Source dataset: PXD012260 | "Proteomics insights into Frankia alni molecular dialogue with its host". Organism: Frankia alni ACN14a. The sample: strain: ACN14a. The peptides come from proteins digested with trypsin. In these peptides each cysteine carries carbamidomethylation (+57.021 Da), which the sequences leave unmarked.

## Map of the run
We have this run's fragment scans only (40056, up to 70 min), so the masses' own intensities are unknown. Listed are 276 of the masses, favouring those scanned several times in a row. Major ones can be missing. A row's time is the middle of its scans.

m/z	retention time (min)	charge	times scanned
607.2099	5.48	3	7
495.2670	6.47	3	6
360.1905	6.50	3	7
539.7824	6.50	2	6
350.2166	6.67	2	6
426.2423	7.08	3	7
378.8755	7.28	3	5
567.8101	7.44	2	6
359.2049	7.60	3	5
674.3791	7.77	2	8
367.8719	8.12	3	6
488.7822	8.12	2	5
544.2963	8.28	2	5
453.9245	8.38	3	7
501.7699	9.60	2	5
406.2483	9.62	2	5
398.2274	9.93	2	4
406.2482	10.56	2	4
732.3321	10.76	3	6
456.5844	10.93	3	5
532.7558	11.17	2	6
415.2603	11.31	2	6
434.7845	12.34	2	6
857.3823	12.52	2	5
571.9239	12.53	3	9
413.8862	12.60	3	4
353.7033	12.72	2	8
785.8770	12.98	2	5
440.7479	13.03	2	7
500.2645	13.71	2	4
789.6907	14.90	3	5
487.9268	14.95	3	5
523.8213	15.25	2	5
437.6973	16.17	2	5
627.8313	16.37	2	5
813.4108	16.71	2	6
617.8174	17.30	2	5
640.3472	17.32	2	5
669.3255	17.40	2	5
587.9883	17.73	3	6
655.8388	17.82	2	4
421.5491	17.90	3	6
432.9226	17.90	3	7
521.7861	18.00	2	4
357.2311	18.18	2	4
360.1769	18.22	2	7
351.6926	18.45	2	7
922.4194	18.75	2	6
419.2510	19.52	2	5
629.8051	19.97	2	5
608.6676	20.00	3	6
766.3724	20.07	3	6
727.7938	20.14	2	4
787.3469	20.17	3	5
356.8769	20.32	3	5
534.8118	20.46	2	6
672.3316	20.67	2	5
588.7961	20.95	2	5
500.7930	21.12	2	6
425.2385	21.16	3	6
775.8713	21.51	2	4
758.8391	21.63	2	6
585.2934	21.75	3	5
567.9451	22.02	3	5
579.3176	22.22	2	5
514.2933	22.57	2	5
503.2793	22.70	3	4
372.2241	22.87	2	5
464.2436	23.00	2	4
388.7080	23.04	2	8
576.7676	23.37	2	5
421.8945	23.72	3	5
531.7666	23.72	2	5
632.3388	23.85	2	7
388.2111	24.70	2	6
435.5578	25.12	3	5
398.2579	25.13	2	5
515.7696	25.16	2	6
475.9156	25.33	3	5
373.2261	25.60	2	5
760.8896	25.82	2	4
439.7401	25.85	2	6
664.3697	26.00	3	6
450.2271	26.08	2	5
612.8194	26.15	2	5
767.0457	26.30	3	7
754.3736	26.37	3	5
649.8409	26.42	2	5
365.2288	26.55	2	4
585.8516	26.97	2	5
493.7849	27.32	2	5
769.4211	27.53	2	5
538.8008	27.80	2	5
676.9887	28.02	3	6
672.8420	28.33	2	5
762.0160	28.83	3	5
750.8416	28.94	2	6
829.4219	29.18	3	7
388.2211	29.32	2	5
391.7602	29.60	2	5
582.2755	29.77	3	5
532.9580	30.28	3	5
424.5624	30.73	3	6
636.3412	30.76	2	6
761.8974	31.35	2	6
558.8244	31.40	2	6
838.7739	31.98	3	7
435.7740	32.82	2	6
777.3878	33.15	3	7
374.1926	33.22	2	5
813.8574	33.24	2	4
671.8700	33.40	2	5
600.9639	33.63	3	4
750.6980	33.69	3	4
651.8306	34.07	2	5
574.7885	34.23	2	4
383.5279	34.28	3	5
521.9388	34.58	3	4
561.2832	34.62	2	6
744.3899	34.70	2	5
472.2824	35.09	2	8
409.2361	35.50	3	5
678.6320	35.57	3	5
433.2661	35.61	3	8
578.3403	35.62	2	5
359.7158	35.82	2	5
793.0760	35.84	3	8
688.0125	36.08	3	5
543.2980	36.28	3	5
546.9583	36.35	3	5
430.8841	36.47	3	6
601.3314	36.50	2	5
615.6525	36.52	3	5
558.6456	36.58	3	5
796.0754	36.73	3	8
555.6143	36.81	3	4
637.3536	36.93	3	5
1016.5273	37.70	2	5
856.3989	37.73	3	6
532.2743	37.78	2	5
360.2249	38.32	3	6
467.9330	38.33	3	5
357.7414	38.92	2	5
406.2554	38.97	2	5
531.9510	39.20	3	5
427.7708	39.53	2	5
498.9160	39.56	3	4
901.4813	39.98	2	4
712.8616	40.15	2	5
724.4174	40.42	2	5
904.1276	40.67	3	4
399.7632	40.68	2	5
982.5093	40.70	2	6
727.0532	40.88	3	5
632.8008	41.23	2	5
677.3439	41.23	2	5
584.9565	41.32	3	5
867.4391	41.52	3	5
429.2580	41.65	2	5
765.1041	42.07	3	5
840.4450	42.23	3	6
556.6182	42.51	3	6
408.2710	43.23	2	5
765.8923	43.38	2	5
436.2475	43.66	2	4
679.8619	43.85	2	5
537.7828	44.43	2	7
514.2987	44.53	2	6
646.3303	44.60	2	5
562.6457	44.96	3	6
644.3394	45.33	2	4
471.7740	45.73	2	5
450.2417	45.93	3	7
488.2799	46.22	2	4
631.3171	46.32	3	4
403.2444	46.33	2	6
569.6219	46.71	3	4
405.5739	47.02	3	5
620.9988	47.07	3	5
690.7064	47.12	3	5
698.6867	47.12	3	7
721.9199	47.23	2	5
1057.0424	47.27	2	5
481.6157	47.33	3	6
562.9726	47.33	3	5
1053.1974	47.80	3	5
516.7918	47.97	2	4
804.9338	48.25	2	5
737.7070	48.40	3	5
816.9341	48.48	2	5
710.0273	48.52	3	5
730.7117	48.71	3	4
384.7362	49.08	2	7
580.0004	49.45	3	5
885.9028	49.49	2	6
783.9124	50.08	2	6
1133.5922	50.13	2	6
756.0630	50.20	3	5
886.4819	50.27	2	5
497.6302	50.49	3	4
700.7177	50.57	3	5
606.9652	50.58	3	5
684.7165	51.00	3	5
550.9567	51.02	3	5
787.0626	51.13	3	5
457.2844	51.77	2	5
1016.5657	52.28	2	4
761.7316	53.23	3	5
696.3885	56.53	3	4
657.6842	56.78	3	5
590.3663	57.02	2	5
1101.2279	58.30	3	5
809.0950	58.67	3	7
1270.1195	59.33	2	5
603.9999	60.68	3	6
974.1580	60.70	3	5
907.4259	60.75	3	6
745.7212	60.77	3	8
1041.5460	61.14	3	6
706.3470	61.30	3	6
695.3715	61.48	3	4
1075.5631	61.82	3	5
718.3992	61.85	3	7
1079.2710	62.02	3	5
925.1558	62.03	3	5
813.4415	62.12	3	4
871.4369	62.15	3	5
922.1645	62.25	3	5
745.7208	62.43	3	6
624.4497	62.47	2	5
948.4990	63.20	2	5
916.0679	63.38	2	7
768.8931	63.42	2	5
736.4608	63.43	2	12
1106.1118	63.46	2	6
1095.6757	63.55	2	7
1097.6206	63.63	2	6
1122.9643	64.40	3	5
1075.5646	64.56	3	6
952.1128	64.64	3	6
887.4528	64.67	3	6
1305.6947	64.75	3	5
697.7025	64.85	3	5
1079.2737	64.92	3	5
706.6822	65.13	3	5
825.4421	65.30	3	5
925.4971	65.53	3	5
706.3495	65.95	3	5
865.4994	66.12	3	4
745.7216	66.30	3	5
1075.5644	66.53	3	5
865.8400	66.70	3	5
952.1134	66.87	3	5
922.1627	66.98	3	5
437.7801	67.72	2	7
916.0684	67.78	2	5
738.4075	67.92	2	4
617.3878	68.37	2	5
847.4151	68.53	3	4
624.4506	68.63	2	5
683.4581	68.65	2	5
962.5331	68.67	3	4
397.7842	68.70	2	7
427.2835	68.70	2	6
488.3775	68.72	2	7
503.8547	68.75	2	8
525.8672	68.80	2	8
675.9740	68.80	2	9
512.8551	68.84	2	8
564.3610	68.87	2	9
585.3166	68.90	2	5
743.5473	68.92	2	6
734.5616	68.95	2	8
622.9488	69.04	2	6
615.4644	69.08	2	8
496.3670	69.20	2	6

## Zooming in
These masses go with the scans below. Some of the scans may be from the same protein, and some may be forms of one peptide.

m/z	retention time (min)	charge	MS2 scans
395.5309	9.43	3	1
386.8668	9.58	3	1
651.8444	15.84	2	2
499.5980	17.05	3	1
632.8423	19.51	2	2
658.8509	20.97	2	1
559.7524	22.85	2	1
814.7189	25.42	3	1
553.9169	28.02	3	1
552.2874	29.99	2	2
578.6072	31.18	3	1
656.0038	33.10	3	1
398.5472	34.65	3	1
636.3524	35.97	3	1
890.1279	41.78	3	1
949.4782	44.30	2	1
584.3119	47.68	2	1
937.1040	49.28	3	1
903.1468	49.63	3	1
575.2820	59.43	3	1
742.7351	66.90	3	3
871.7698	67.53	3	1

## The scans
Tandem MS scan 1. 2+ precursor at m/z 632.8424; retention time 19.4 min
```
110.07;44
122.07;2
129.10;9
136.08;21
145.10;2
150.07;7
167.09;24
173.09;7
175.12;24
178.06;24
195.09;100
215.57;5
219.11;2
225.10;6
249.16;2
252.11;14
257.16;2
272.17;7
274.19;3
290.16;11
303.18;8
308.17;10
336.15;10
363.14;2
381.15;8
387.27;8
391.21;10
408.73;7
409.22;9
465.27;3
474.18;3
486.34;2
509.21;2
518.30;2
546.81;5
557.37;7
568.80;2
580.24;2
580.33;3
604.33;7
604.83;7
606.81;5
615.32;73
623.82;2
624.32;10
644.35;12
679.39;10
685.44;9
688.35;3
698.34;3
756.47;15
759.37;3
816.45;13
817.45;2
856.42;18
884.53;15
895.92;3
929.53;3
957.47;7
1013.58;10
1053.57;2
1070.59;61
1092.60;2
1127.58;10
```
Putative peptide: GHGEQAQAVLVR (prob. 0.99)
Protein: Uncharacterized protein (FRAAL2469, Q0RMX8)
Peak identities: y1 at 175.12; y2 at 274.19; y3 at 387.27; y4 at 486.34; y5 at 557.37; y6 at 685.44; y7 at 756.47; y8 at 884.53; y9 at 1013.58; y10 at 1070.59; y11++ at 604.33; b2 at 195.09; b3 at 252.11; b4 at 381.15; b5 at 509.21; y2-NH3 at 257.16; y10-NH3 at 1053.57; b4-H2O at 363.14; a2 at 167.09; parent-NH3++ at 624.32; immonium H at 110.07; y11++ 13C at 604.83
Probably co-isolated: HGLTPDGQVGQR (2+), giving y2 at 303.18; b3 at 308.17; y6 at 644.35; y7 at 759.37; y8 at 856.42; y9 at 957.47; y11 at 1127.58

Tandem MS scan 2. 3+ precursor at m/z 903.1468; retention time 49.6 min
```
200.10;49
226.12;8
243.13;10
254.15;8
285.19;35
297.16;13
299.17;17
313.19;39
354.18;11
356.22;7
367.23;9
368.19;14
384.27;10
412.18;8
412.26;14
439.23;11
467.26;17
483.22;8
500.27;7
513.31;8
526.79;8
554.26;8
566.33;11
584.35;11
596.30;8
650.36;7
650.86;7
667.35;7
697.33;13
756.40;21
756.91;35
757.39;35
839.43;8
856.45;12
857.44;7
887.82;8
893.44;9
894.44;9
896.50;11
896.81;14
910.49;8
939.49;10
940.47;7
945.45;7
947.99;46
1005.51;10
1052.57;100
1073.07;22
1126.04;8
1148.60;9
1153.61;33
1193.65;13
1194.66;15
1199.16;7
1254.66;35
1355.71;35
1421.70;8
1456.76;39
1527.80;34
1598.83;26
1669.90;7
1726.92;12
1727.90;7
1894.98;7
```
Putative peptide: GAAIVTALDPAGAAATTTTPVVSCHVVR at M+1 (prob. 0.99)
Protein: Secreted protein (FRAAL1584, Q0RQD6)
Peak identities: y6 at 757.39; y7 at 856.45; y9 at 1052.57; y9++ at 526.79; y10 at 1153.61; y11 at 1254.66; y12 at 1355.71; y13 at 1456.76; y14 at 1527.80; y15 at 1598.83; y19 at 1894.98; y19++ at 947.99; y20++ at 1005.51; b3 at 200.10; b4 at 313.19; b5 at 412.26; b6 at 513.31; b7 at 584.35; y7-NH3 at 839.43; y19-NH3++ at 939.49; b7-H2O at 566.33; a4 at 285.19; parent-H2O+++ at 896.81; internal PAG at 226.12; internal PAGA at 297.16; internal PAGAA at 368.19; internal PAGAAA at 439.23

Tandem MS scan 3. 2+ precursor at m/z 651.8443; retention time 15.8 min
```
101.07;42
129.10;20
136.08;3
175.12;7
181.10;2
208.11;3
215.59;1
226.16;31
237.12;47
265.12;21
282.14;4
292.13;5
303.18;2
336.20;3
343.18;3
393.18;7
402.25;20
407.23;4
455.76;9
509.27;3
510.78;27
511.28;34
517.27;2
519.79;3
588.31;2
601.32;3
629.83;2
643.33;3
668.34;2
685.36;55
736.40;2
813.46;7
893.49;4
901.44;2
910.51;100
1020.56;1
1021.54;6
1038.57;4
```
Putative peptide: TYQHRGGRTAR (prob. 0.65)
Protein: DEAD-box RNA helicase (Partial) (FRAAL4403, Q0RHI1), if the peptide is right
Peak identities: y1 at 175.12; y8 at 910.51; y8++ at 455.76; y9 at 1038.57; y9++ at 519.79; y10++ at 601.32; b2 at 265.12; b3 at 393.18; y8-NH3 at 893.49; y9-H2O at 1020.56; y9-NH3 at 1021.54; y9-H2O++ at 510.78; y9-NH3++ at 511.28; a2 at 237.12; parent-NH3++ at 643.33; internal YQ at 292.13; immonium Q at 101.07; immonium Y at 136.08

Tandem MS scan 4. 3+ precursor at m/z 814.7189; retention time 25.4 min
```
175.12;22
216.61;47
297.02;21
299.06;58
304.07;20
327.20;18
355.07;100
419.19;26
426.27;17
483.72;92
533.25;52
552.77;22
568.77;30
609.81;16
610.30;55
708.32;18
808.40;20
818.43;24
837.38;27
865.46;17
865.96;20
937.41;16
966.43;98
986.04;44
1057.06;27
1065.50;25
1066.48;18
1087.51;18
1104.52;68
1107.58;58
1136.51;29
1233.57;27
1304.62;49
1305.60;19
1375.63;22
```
Putative peptide: unassigned

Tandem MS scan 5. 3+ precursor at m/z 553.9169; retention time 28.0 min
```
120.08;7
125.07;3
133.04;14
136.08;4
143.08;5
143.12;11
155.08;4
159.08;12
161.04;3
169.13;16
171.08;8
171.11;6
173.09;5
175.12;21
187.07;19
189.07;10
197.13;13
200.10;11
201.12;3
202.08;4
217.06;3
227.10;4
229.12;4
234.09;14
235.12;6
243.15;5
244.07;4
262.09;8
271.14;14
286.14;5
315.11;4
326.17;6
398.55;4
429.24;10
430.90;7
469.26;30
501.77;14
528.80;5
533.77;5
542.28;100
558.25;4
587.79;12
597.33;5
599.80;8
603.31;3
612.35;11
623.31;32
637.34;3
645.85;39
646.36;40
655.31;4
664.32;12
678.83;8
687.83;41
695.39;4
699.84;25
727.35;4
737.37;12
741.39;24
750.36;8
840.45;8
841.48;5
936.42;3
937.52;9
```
Putative peptide: CTAEDPELYSYRR (prob. 0.99)
Protein: Purine nucleoside phosphorylase (FRAAL2201, Q0RNN6)
Peak identities: y1 at 175.12; y6++ at 429.24; y8++ at 542.28; y9++ at 599.80; y10++ at 664.32; y11++ at 699.84; y12++ at 750.36; b2 at 262.09; y5-NH3 at 727.35; y8-NH3++ at 533.77; y10-H2O++ at 655.31; b2-H2O at 244.07; b3-H2O at 315.11; a1 at 133.04; a2 at 234.09; immonium Y at 136.08

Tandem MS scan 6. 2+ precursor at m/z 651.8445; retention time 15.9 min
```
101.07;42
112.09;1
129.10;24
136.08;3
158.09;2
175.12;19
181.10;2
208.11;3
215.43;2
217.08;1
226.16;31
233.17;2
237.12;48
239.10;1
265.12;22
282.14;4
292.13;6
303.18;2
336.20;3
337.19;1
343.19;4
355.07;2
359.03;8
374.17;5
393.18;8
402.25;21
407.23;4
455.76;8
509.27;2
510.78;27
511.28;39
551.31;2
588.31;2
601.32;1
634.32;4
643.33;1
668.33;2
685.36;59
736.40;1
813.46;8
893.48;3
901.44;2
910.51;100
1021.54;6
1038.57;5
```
Putative peptide: TYQHRGGRTAR (prob. 0.60)
Protein: DEAD-box RNA helicase (Partial) (FRAAL4403, Q0RHI1), if the peptide is right
Peak identities: y1 at 175.12; y8 at 910.51; y8++ at 455.76; y9 at 1038.57; y10++ at 601.32; b2 at 265.12; b3 at 393.18; y1-NH3 at 158.09; y8-NH3 at 893.48; y9-NH3 at 1021.54; y9-H2O++ at 510.78; y9-NH3++ at 511.28; b5-H2O at 668.33; a2 at 237.12; parent-NH3++ at 643.33; internal YQ at 292.13; immonium Q at 101.07; immonium R-NH3 at 112.09; immonium Y at 136.08

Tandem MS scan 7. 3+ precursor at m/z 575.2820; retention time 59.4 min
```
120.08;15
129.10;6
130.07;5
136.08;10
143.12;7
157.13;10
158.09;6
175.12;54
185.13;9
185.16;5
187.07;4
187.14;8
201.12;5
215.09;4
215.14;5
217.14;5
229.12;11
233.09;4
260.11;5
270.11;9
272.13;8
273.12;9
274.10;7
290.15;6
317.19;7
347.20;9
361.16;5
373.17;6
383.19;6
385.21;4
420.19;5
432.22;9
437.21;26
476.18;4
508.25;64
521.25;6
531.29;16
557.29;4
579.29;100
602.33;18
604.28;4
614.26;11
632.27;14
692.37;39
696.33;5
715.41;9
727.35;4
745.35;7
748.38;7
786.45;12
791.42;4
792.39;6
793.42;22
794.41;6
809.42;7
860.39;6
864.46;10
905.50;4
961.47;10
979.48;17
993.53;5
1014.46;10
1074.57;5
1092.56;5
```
Putative peptide: AGMTDGVIDATLAAFDR (prob. 0.99)
Protein: Purine nucleoside phosphorylase (FRAAL2201, Q0RNN6)
Peak identities: y1 at 175.12; y2 at 290.15; y3 at 437.21; y4 at 508.25; y5 at 579.29; y6 at 692.37; y7 at 793.42; y8 at 864.46; y9 at 979.48; y10 at 1092.56; b3 at 260.11; b4 at 361.16; b5 at 476.18; b7 at 632.27; b8 at 745.35; b9 at 860.39; y1-NH3 at 158.09; y2-NH3 at 273.12; y3-NH3 at 420.19; y9-H2O at 961.47; y10-H2O at 1074.57; b7-H2O at 614.26; b8-H2O at 727.35; b11-H2O at 1014.46; internal LA-CO at 157.13; internal LA at 185.13; internal DA at 187.07; internal TL-CO at 187.14; internal ID-CO at 201.12; internal MT-H2O at 215.09; internal TL at 215.14; internal ID at 229.12; internal MT at 233.09; internal DGV at 272.13; internal TDG at 274.10; internal TDGV at 373.17; internal DGVI at 385.21; immonium F at 120.08

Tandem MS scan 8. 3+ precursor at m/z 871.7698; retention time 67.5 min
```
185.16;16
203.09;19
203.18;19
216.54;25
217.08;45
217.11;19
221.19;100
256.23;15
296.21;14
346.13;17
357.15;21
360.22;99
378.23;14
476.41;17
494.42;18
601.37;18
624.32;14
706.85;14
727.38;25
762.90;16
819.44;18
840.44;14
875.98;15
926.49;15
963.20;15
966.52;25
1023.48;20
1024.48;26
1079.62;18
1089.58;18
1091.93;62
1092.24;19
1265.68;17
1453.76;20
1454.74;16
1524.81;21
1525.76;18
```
Putative peptide: unassigned

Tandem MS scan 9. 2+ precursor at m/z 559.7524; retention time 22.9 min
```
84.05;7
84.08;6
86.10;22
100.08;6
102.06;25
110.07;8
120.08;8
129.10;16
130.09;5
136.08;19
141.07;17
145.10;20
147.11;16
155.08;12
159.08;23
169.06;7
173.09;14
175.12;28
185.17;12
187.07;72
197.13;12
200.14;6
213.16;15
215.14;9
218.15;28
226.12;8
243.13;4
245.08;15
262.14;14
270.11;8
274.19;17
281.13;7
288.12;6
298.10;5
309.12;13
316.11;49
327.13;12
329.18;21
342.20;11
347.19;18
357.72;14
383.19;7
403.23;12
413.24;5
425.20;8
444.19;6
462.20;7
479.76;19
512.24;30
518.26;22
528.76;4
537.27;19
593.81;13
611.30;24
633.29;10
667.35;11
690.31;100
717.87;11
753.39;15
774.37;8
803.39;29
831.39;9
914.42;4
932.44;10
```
Putative peptide: ADEIGDDEVR (prob. 0.99)
Protein: DNA glycosylase, G/U mismatch-specific (mug, Q0RRS7)
Peak identities: y1 at 175.12; y2 at 274.19; y3 at 403.23; y4 at 518.26; y5 at 633.29; y6 at 690.31; y7 at 803.39; y8 at 932.44; b2 at 187.07; b3 at 316.11; y8-H2O at 914.42; b2-H2O at 169.06; b3-H2O at 298.10; a2 at 159.08; a3 at 288.12; internal EI-CO at 215.14; internal EI at 243.13; internal DE at 245.08; immonium E-H2O at 84.05; immonium L/I at 86.10; immonium E at 102.06
Probably co-isolated: EGTGYVSYDK (2+), giving y1 at 147.11; y2 at 262.14; y3 at 425.20; y4 at 512.24; y5 at 611.30; y6 at 774.37; y7 at 831.39

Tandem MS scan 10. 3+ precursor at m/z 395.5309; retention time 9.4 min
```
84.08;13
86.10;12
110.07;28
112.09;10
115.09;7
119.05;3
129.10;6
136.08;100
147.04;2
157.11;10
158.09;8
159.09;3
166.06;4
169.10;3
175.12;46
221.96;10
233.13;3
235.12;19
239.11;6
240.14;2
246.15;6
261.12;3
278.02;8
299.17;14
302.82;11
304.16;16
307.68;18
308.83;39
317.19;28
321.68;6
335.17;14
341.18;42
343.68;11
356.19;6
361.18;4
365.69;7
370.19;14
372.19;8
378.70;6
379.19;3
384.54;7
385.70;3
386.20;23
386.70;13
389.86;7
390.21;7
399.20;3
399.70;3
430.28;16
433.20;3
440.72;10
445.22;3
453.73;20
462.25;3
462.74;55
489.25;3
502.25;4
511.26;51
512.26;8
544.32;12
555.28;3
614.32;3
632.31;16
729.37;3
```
Putative peptide: YPHTPREER (prob. 0.99)
Protein: DUF5709 domain-containing protein (FRAAL1477, Q0RQP0)
Peak identities: y1 at 175.12; y2 at 304.16; y3 at 433.20; y5++ at 343.68; y7++ at 462.74; y7+++ at 308.83; y8++ at 511.26; y8+++ at 341.18; b2 at 261.12; y1-H2O at 157.11; y1-NH3 at 158.09; y5-NH3++ at 335.17; y7-H2O++ at 453.73; y8-H2O++ at 502.25; a2 at 233.13; a3 at 370.19; parent-NH3+++ at 389.86; internal PH at 235.12; internal HT at 239.11; immonium H at 110.07; immonium R-NH3 at 112.09; immonium Y at 136.08

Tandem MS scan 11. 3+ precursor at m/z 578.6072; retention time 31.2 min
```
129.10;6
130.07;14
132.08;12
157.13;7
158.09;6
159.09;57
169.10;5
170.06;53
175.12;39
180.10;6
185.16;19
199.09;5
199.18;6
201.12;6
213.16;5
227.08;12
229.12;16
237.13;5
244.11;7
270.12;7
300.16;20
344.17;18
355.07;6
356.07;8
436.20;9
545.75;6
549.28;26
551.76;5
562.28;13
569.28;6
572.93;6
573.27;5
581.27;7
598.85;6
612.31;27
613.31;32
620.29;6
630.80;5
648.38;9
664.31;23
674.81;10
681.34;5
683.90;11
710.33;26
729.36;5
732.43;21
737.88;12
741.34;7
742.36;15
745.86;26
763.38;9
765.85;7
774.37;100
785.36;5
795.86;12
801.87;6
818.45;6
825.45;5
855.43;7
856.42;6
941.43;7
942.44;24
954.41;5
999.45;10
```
Putative peptide: WGAAGRDEQVDLTCR (prob. 0.99)
Protein: Secreted protein (FRAAL1584, Q0RQD6)
Peak identities: y1 at 175.12; y3 at 436.20; y4 at 549.28; y5 at 664.31; y6 at 763.38; y11++ at 674.81; y12++ at 710.33; y13++ at 745.86; y14++ at 774.37; b2 at 244.11; b6++ at 300.16; y1-NH3 at 158.09; y14-NH3++ at 765.85; b9-NH3 at 954.41; parent-NH3+++ at 572.93; internal DL-CO at 201.12; internal DL at 229.12; immonium W at 159.09

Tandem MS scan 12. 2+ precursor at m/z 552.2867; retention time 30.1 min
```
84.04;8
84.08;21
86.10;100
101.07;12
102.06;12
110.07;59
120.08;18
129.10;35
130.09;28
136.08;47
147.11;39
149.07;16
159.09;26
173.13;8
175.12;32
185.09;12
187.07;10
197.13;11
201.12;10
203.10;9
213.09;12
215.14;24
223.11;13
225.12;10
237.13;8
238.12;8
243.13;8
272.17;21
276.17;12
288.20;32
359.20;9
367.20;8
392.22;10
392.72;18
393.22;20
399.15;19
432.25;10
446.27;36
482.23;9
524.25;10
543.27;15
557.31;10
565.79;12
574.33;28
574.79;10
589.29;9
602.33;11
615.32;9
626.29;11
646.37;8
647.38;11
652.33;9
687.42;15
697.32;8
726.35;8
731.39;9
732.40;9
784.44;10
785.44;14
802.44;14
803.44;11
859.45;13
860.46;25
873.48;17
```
Putative peptide: ETADLQGITR (prob. 0.99)
Protein: Uncharacterized protein (FRAAL2469, Q0RMX8)
Peak identities: y1 at 175.12; y2 at 276.17; y4 at 446.27; y5 at 574.33; y6 at 687.42; y7 at 802.44; y8 at 873.48; y5-NH3 at 557.31; y7-H2O++ at 392.72; b2-H2O at 213.09; b4-H2O at 399.15; a1 at 102.06; a2 at 203.10; immonium E-H2O at 84.04; immonium L/I at 86.10; immonium Q at 101.07

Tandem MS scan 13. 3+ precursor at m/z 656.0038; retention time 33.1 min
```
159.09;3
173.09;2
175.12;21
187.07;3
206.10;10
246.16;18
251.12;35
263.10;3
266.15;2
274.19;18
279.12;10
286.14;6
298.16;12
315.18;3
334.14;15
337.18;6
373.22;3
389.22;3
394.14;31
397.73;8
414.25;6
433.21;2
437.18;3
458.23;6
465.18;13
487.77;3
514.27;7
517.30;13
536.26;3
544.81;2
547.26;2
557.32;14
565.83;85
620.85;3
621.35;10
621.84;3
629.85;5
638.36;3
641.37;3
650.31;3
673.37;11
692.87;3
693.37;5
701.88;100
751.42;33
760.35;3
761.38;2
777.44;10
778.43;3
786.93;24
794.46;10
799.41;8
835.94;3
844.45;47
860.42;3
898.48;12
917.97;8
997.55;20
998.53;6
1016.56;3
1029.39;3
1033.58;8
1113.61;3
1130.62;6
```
Putative peptide: MFDAVGSQPPAAPPARPTR (prob. 0.99)
Protein: DNA glycosylase, G/U mismatch-specific (mug, Q0RRS7)
Peak identities: y1 at 175.12; y3 at 373.22; y7 at 794.46; y7++ at 397.73; y10 at 1033.58; y10++ at 517.30; y11++ at 565.83; y12++ at 629.85; y13++ at 673.37; y14++ at 701.88; y15++ at 751.42; y16++ at 786.93; y17++ at 844.45; b2 at 279.12; b3 at 394.14; b4 at 465.18; y7-NH3 at 777.44; y7-NH3++ at 389.22; y10-NH3 at 1016.56; y11-NH3 at 1113.61; y11-NH3++ at 557.32; y12-H2O++ at 620.85; y12-NH3++ at 621.35; y14-H2O++ at 692.87; y14-NH3++ at 693.37; y17-NH3++ at 835.94; a2 at 251.12; a4 at 437.18; internal DA at 187.07; internal FD at 263.10; internal PPA at 266.15; internal DAV at 286.14; internal FDA at 334.14; internal FDAV at 433.21

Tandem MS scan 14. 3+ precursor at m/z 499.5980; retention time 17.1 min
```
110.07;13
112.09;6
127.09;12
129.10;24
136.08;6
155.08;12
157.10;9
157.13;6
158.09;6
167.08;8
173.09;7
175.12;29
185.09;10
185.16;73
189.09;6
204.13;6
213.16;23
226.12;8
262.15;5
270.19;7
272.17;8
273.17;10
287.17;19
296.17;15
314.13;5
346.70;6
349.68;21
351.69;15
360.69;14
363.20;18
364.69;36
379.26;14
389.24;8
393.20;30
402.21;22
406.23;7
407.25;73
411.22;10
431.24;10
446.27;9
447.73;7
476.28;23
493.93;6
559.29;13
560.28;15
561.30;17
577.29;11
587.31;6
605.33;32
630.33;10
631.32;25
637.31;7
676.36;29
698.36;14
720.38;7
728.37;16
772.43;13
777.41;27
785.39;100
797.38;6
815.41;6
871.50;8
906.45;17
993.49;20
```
Putative peptide: RLHPSETAELTSR (prob. 0.99)
Protein: DNA glycosylase, G/U mismatch-specific (mug, Q0RRS7)
Peak identities: y1 at 175.12; y2 at 262.15; y3 at 363.20; y4 at 476.28; y5 at 605.33; y6 at 676.36; y7 at 777.41; y8 at 906.45; y9 at 993.49; b3 at 407.25; b3++ at 204.13; b5++ at 296.17; b6 at 720.38; b6++ at 360.69; b7++ at 411.22; y1-NH3 at 158.09; y5-H2O at 587.31; b2-NH3++ at 127.09; b3-H2O at 389.24; b5-H2O++ at 287.17; b6-H2O++ at 351.69; b7-H2O++ at 402.21; a3 at 379.26; internal TA-H2O at 155.08; internal PS-CO at 157.10; internal PS-H2O at 167.08; internal TA at 173.09; internal PS at 185.09; internal TS at 189.09; internal PSE at 314.13; immonium H at 110.07; immonium R-NH3 at 112.09

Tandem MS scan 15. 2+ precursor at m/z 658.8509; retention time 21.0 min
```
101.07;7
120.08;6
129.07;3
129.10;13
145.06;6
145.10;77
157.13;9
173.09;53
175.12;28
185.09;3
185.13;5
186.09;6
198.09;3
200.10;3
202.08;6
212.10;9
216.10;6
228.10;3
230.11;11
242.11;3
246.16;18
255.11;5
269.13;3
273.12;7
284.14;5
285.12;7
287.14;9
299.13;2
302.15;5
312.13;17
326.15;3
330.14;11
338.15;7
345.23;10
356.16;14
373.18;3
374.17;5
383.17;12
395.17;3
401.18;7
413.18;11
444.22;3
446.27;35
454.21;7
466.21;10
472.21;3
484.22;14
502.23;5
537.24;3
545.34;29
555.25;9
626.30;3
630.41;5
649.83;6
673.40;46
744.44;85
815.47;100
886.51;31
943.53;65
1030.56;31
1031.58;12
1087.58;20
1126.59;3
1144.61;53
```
Putative peptide: TAGGSGAAAQVTVAR (prob. 0.99)
Protein: Secreted protein (FRAAL1584, Q0RQD6)
Peak identities: y1 at 175.12; y2 at 246.16; y3 at 345.23; y4 at 446.27; y5 at 545.34; y6 at 673.40; y7 at 744.44; y8 at 815.47; y9 at 886.51; y10 at 943.53; y11 at 1030.56; y12 at 1087.58; y13 at 1144.61; b2 at 173.09; b3 at 230.11; b4 at 287.14; b5 at 374.17; b7 at 502.23; y13-H2O at 1126.59; b3-H2O at 212.10; b4-H2O at 269.13; b5-H2O at 356.16; b6-H2O at 413.18; b7-H2O at 484.22; b8-H2O at 555.25; b9-H2O at 626.30; a2 at 145.10; internal AG at 129.07; internal GS at 145.06; internal AGG at 186.09; internal SGA-H2O at 198.09; internal AQ at 200.10; internal GGS at 202.08; internal SGA at 216.10; internal AGGS at 273.12; immonium Q at 101.07

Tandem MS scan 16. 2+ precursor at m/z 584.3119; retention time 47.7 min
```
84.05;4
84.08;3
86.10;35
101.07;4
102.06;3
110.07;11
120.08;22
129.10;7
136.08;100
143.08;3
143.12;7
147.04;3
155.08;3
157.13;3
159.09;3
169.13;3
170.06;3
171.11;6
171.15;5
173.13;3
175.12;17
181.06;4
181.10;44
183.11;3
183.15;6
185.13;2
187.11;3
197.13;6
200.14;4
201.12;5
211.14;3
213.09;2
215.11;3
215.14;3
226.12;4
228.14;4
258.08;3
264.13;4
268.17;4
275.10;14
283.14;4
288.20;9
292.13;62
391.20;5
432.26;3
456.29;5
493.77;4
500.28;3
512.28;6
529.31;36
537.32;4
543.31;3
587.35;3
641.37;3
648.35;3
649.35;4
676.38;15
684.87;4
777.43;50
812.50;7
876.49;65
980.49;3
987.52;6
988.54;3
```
Putative peptide: YQVTFPGISR (prob. 0.98)
Protein: Secreted protein (FRAAL1584, Q0RQD6)
Peak identities: y1 at 175.12; y4 at 432.26; y5 at 529.31; y6 at 676.38; y7 at 777.43; y8 at 876.49; b2 at 292.13; b3 at 391.20; y5-NH3 at 512.28; y9-NH3 at 987.52; y9-H2O++ at 493.77; b2-NH3 at 275.10; a2 at 264.13; internal GI-CO at 143.12; internal PG at 155.08; internal GI at 171.11; internal VT-CO at 173.13; internal VT-H2O at 183.11; internal QV-CO at 200.14; internal VT at 201.12; internal QV at 228.14; internal PGI at 268.17; immonium Q-NH3 at 84.05; immonium L/I at 86.10; immonium Q at 101.07; immonium F at 120.08; immonium Y at 136.08

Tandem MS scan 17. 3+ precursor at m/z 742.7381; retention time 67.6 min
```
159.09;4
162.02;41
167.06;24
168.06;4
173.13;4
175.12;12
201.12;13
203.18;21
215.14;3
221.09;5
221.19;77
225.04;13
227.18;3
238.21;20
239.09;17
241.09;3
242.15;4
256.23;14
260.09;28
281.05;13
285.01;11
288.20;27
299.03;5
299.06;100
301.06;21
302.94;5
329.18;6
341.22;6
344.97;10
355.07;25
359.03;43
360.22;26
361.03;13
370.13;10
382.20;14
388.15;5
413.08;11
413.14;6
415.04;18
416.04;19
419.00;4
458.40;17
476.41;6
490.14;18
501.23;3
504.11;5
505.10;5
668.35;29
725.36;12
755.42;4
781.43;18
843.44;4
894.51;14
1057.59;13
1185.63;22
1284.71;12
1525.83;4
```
Putative peptide: no reliable match

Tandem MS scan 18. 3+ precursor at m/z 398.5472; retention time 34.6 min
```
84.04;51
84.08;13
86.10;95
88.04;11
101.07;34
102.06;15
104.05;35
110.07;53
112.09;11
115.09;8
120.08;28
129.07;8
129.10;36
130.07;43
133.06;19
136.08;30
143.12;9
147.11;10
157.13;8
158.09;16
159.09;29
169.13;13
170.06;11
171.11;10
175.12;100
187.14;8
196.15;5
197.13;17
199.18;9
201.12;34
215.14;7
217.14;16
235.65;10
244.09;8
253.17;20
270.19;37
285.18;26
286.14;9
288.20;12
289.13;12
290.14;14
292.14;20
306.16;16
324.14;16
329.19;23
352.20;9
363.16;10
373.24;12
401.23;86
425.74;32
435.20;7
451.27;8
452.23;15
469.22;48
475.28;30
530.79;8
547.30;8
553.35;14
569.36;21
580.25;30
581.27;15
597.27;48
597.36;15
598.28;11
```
Putative peptide: LRMPVQYMR (prob. 0.99)
Protein: Purine nucleoside phosphorylase (FRAAL2201, Q0RNN6)
Peak identities: y1 at 175.12; y2 at 306.16; y3 at 469.22; b2 at 270.19; b3 at 401.23; b3++ at 201.12; b5 at 597.36; y1-NH3 at 158.09; y2-NH3 at 289.13; y4-NH3 at 580.25; b2-NH3 at 253.17; a3 at 373.24; a5 at 569.36; internal PV-CO at 169.13; internal PV at 197.13; immonium Q-NH3 at 84.04; immonium L/I at 86.10; immonium Q at 101.07; immonium M at 104.05; immonium R-NH3 at 112.09; immonium Y at 136.08

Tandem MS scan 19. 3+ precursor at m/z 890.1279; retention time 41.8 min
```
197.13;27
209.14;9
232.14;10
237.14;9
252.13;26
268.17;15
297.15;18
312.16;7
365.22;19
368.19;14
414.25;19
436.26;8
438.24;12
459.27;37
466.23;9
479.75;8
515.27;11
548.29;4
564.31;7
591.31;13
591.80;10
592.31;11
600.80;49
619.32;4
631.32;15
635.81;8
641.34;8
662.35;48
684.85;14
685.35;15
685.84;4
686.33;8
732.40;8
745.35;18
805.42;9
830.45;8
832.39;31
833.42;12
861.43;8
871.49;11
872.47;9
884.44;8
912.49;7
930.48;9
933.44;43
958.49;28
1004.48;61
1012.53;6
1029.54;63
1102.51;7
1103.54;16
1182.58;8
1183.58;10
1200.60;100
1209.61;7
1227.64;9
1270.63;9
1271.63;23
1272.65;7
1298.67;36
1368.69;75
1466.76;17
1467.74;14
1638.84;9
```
Putative peptide: no confident match
Seems to contain ions of: APEPAPVPAQAPTAPAPVATSNGDGGIGR (3+), giving y2 at 232.14; y5 at 459.27; b5 at 466.23; y7 at 631.32; b7 at 662.35; y8 at 745.35; y9 at 832.39; y10 at 933.44; b10 at 958.49; y11 at 1004.48; b11 at 1029.54; y12 at 1103.54; y13 at 1200.60; b13 at 1227.64; y14 at 1271.63; b14 at 1298.67; y15 at 1368.69; b16 at 1466.76

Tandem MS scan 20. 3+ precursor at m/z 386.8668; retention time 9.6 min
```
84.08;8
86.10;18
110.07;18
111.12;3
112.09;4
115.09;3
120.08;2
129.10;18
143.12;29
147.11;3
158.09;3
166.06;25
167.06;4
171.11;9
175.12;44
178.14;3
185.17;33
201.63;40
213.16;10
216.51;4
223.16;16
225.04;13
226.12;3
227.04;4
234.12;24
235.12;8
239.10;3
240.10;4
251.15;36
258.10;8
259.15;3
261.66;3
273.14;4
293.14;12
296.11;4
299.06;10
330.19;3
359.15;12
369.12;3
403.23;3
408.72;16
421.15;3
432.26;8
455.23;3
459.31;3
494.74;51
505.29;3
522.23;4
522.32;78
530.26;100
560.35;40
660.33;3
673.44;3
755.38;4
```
Putative peptide: VAGDRAGEVER (prob. 0.99)
Protein: Flavin-dependent oxidoreductase (FRAAL4742, Q0RGK4)
Peak identities: y1 at 175.12; y3 at 403.23; y6 at 660.33; y7++ at 408.72; y9++ at 494.74; y10++ at 530.26; b2 at 171.11; y1-NH3 at 158.09; a2 at 143.12; immonium R-NH3 at 112.09

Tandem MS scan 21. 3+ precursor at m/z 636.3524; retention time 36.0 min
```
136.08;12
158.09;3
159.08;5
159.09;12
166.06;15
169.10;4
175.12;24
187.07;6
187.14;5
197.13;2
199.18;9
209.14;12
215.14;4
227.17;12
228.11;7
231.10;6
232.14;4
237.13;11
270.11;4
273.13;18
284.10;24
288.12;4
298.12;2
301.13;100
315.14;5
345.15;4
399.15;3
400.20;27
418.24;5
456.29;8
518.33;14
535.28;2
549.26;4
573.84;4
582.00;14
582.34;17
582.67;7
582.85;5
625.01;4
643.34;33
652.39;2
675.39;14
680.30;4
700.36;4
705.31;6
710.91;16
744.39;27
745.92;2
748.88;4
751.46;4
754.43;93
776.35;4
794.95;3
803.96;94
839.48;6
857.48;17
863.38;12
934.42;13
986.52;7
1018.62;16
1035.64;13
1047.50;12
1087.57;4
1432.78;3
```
Putative peptide: YHVSAWQPAVVGRPAIR (prob. 0.90)
Protein: Limonene-1,2-epoxide hydrolase (FRAAL3429, Q0RK85)
Peak identities: y1 at 175.12; y4 at 456.29; y10 at 1035.64; y10++ at 518.33; y12++ at 675.39; y13++ at 710.91; y14++ at 754.43; y15++ at 803.96; y16+++ at 582.00; b2 at 301.13; b3 at 400.20; y1-NH3 at 158.09; y6-NH3 at 652.39; y7-NH3 at 751.46; y10-NH3 at 1018.62; y11-NH3++ at 573.84; y14-NH3++ at 745.92; y15-H2O++ at 794.95; a2 at 273.13; internal SA at 159.08; internal PA at 169.10; internal HV-CO at 209.14; internal HV at 237.13; internal WQ at 315.14; internal SAW at 345.15; immonium Y at 136.08; immonium W at 159.09

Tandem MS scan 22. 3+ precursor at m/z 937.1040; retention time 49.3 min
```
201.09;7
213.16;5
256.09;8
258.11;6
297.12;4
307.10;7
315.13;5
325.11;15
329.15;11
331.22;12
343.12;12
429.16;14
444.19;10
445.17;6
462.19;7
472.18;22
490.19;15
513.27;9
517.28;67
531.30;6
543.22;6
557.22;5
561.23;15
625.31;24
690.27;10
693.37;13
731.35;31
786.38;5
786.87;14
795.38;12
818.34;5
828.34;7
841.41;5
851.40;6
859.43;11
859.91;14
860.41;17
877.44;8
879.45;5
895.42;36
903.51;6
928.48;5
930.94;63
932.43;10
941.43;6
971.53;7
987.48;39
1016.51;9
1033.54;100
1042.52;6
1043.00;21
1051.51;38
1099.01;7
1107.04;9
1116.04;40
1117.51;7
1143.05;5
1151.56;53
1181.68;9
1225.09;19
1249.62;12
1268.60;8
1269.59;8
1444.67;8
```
Putative peptide: EGSSFAEQLAAEQPDTDPYLEAERR (prob. 0.99)
Protein: DUF5709 domain-containing protein (FRAAL1477, Q0RQP0)
Peak identities: y2 at 331.22; y4 at 531.30; y8 at 1033.54; y8++ at 517.28; y10 at 1249.62; y10++ at 625.31; y12++ at 731.35; y13++ at 795.38; y14++ at 859.91; y15++ at 895.42; y16++ at 930.94; y17++ at 987.48; y18++ at 1051.51; y19++ at 1116.04; y20++ at 1151.56; y21++ at 1225.09; y22++ at 1268.60; y8-NH3 at 1016.51; y12-NH3 at 1444.67; y13-H2O++ at 786.38; y13-NH3++ at 786.87; y14-NH3++ at 851.40; y18-H2O++ at 1042.52; y18-NH3++ at 1043.00; y19-H2O++ at 1107.04; b3-H2O at 256.09; b4-H2O at 343.12; b5-H2O at 490.19; b6-H2O at 561.23; b7-H2O at 690.27; b8-H2O at 818.34; internal AE at 201.09; internal EQ at 258.11; internal AEQ at 329.15; internal PDTD at 429.16; y14++ 13C at 860.41

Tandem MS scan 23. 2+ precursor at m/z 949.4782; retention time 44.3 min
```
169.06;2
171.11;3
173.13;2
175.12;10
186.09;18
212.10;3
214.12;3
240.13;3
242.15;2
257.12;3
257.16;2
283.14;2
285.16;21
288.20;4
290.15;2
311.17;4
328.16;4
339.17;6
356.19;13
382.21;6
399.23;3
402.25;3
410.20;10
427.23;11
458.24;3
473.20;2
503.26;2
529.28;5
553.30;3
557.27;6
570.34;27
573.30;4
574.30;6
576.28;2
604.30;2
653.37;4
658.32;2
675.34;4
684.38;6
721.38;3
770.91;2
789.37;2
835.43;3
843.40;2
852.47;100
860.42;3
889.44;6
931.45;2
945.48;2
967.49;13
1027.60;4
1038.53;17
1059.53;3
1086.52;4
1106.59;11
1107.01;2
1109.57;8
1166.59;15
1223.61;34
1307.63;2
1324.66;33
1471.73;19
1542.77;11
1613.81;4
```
Putative peptide: ANVAAFTGGAADPANPANLR (prob. 0.98)
Protein: Flavin-dependent oxidoreductase (FRAAL4742, Q0RGK4)
Peak identities: y1 at 175.12; y2 at 288.20; y3 at 402.25; y5 at 570.34; y6 at 684.38; y8 at 852.47; y9 at 967.49; y10 at 1038.53; y11 at 1109.57; y12 at 1166.59; y13 at 1223.61; y14 at 1324.66; y15 at 1471.73; y16 at 1542.77; y17 at 1613.81; b2 at 186.09; b3 at 285.16; b4 at 356.19; b5 at 427.23; b6 at 574.30; b7 at 675.34; b10 at 860.42; b11 at 931.45; y5-NH3 at 553.30; y14-NH3 at 1307.63; b2-NH3 at 169.06; b4-NH3 at 339.17; b5-NH3 at 410.20; b6-NH3 at 557.27; b7-NH3 at 658.32; b10-NH3 at 843.40; a3 at 257.16; a5 at 399.23; internal VA at 171.11; internal NP at 212.10; internal NV at 214.12; internal VAA at 242.15; internal GGAA at 257.12; internal PAN at 283.14; internal AAF at 290.15

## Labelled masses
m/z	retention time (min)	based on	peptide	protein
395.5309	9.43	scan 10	YPHTPREER	DUF5709 domain-containing protein (Q0RQP0)
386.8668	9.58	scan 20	VAGDRAGEVER	Flavin-dependent oxidoreductase (Q0RGK4)
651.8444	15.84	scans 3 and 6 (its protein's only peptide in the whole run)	TYQHRGGRTAR (uncertain)	DEAD-box RNA helicase (Partial) (Q0RHI1), if the peptide is right (rests on one peptide)
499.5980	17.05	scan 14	RLHPSETAELTSR	mug
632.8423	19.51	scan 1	GHGEQAQAVLVR	Uncharacterized protein (Q0RMX8)
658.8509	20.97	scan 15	TAGGSGAAAQVTVAR	Secreted protein (Q0RQD6)
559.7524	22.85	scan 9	ADEIGDDEVR	mug
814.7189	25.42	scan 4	unassigned	-
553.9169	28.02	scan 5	CTAEDPELYSYRR	Purine nucleoside phosphorylase (Q0RNN6)
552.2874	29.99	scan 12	ETADLQGITR	Uncharacterized protein (Q0RMX8)
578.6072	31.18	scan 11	WGAAGRDEQVDLTCR	Secreted protein (Q0RQD6)
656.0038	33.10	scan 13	MFDAVGSQPPAAPPARPTR	mug
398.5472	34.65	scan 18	LRMPVQYMR	Purine nucleoside phosphorylase (Q0RNN6)
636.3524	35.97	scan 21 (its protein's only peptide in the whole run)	YHVSAWQPAVVGRPAIR	Limonene-1,2-epoxide hydrolase (Q0RK85) (rests on one peptide)
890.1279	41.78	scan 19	unassigned	-
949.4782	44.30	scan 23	ANVAAFTGGAADPANPANLR	Flavin-dependent oxidoreductase (Q0RGK4)
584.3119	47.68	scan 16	YQVTFPGISR	Secreted protein (Q0RQD6)
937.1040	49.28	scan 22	EGSSFAEQLAAEQPDTDPYLEAERR	DUF5709 domain-containing protein (Q0RQP0)
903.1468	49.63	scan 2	GAAIVTALDPAGAAATTTTPVVSCHVVR at M+1	Secreted protein (Q0RQD6)
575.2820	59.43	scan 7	AGMTDGVIDATLAAFDR	Purine nucleoside phosphorylase (Q0RNN6)
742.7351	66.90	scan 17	unassigned	-
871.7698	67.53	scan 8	unassigned	-

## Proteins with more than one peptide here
- Scans 1 and 12: 2 peptides of Uncharacterized protein (FRAAL2469, Q0RMX8). These scans cover residues 96-107 and 329-338 of its 368 residues.
- Scans 2, 11, 15 and 16: 4 peptides of Secreted protein (FRAAL1584, Q0RQD6). These scans cover residues 107-121, 141-183 and 420-429 of its 495 residues.
- Scans 5, 7 and 18: 3 peptides of Purine nucleoside phosphorylase (FRAAL2201, Q0RNN6). These scans cover residues 44-52, 109-125 and 198-210 of its 227 residues.
- Scans 9, 13 and 14: 3 peptides of DNA glycosylase, G/U mismatch-specific (mug, Q0RRS7). These scans cover residues 1-19, 78-90 and 105-114 of its 196 residues.
- Scans 10 and 22: 2 peptides of DUF5709 domain-containing protein (FRAAL1477, Q0RQP0). These scans cover residues 55-88 of its 137 residues.
- Scans 20 and 23: 2 peptides of Flavin-dependent oxidoreductase (FRAAL4742, Q0RGK4). These scans cover residues 155-174 and 191-201 of its 283 residues.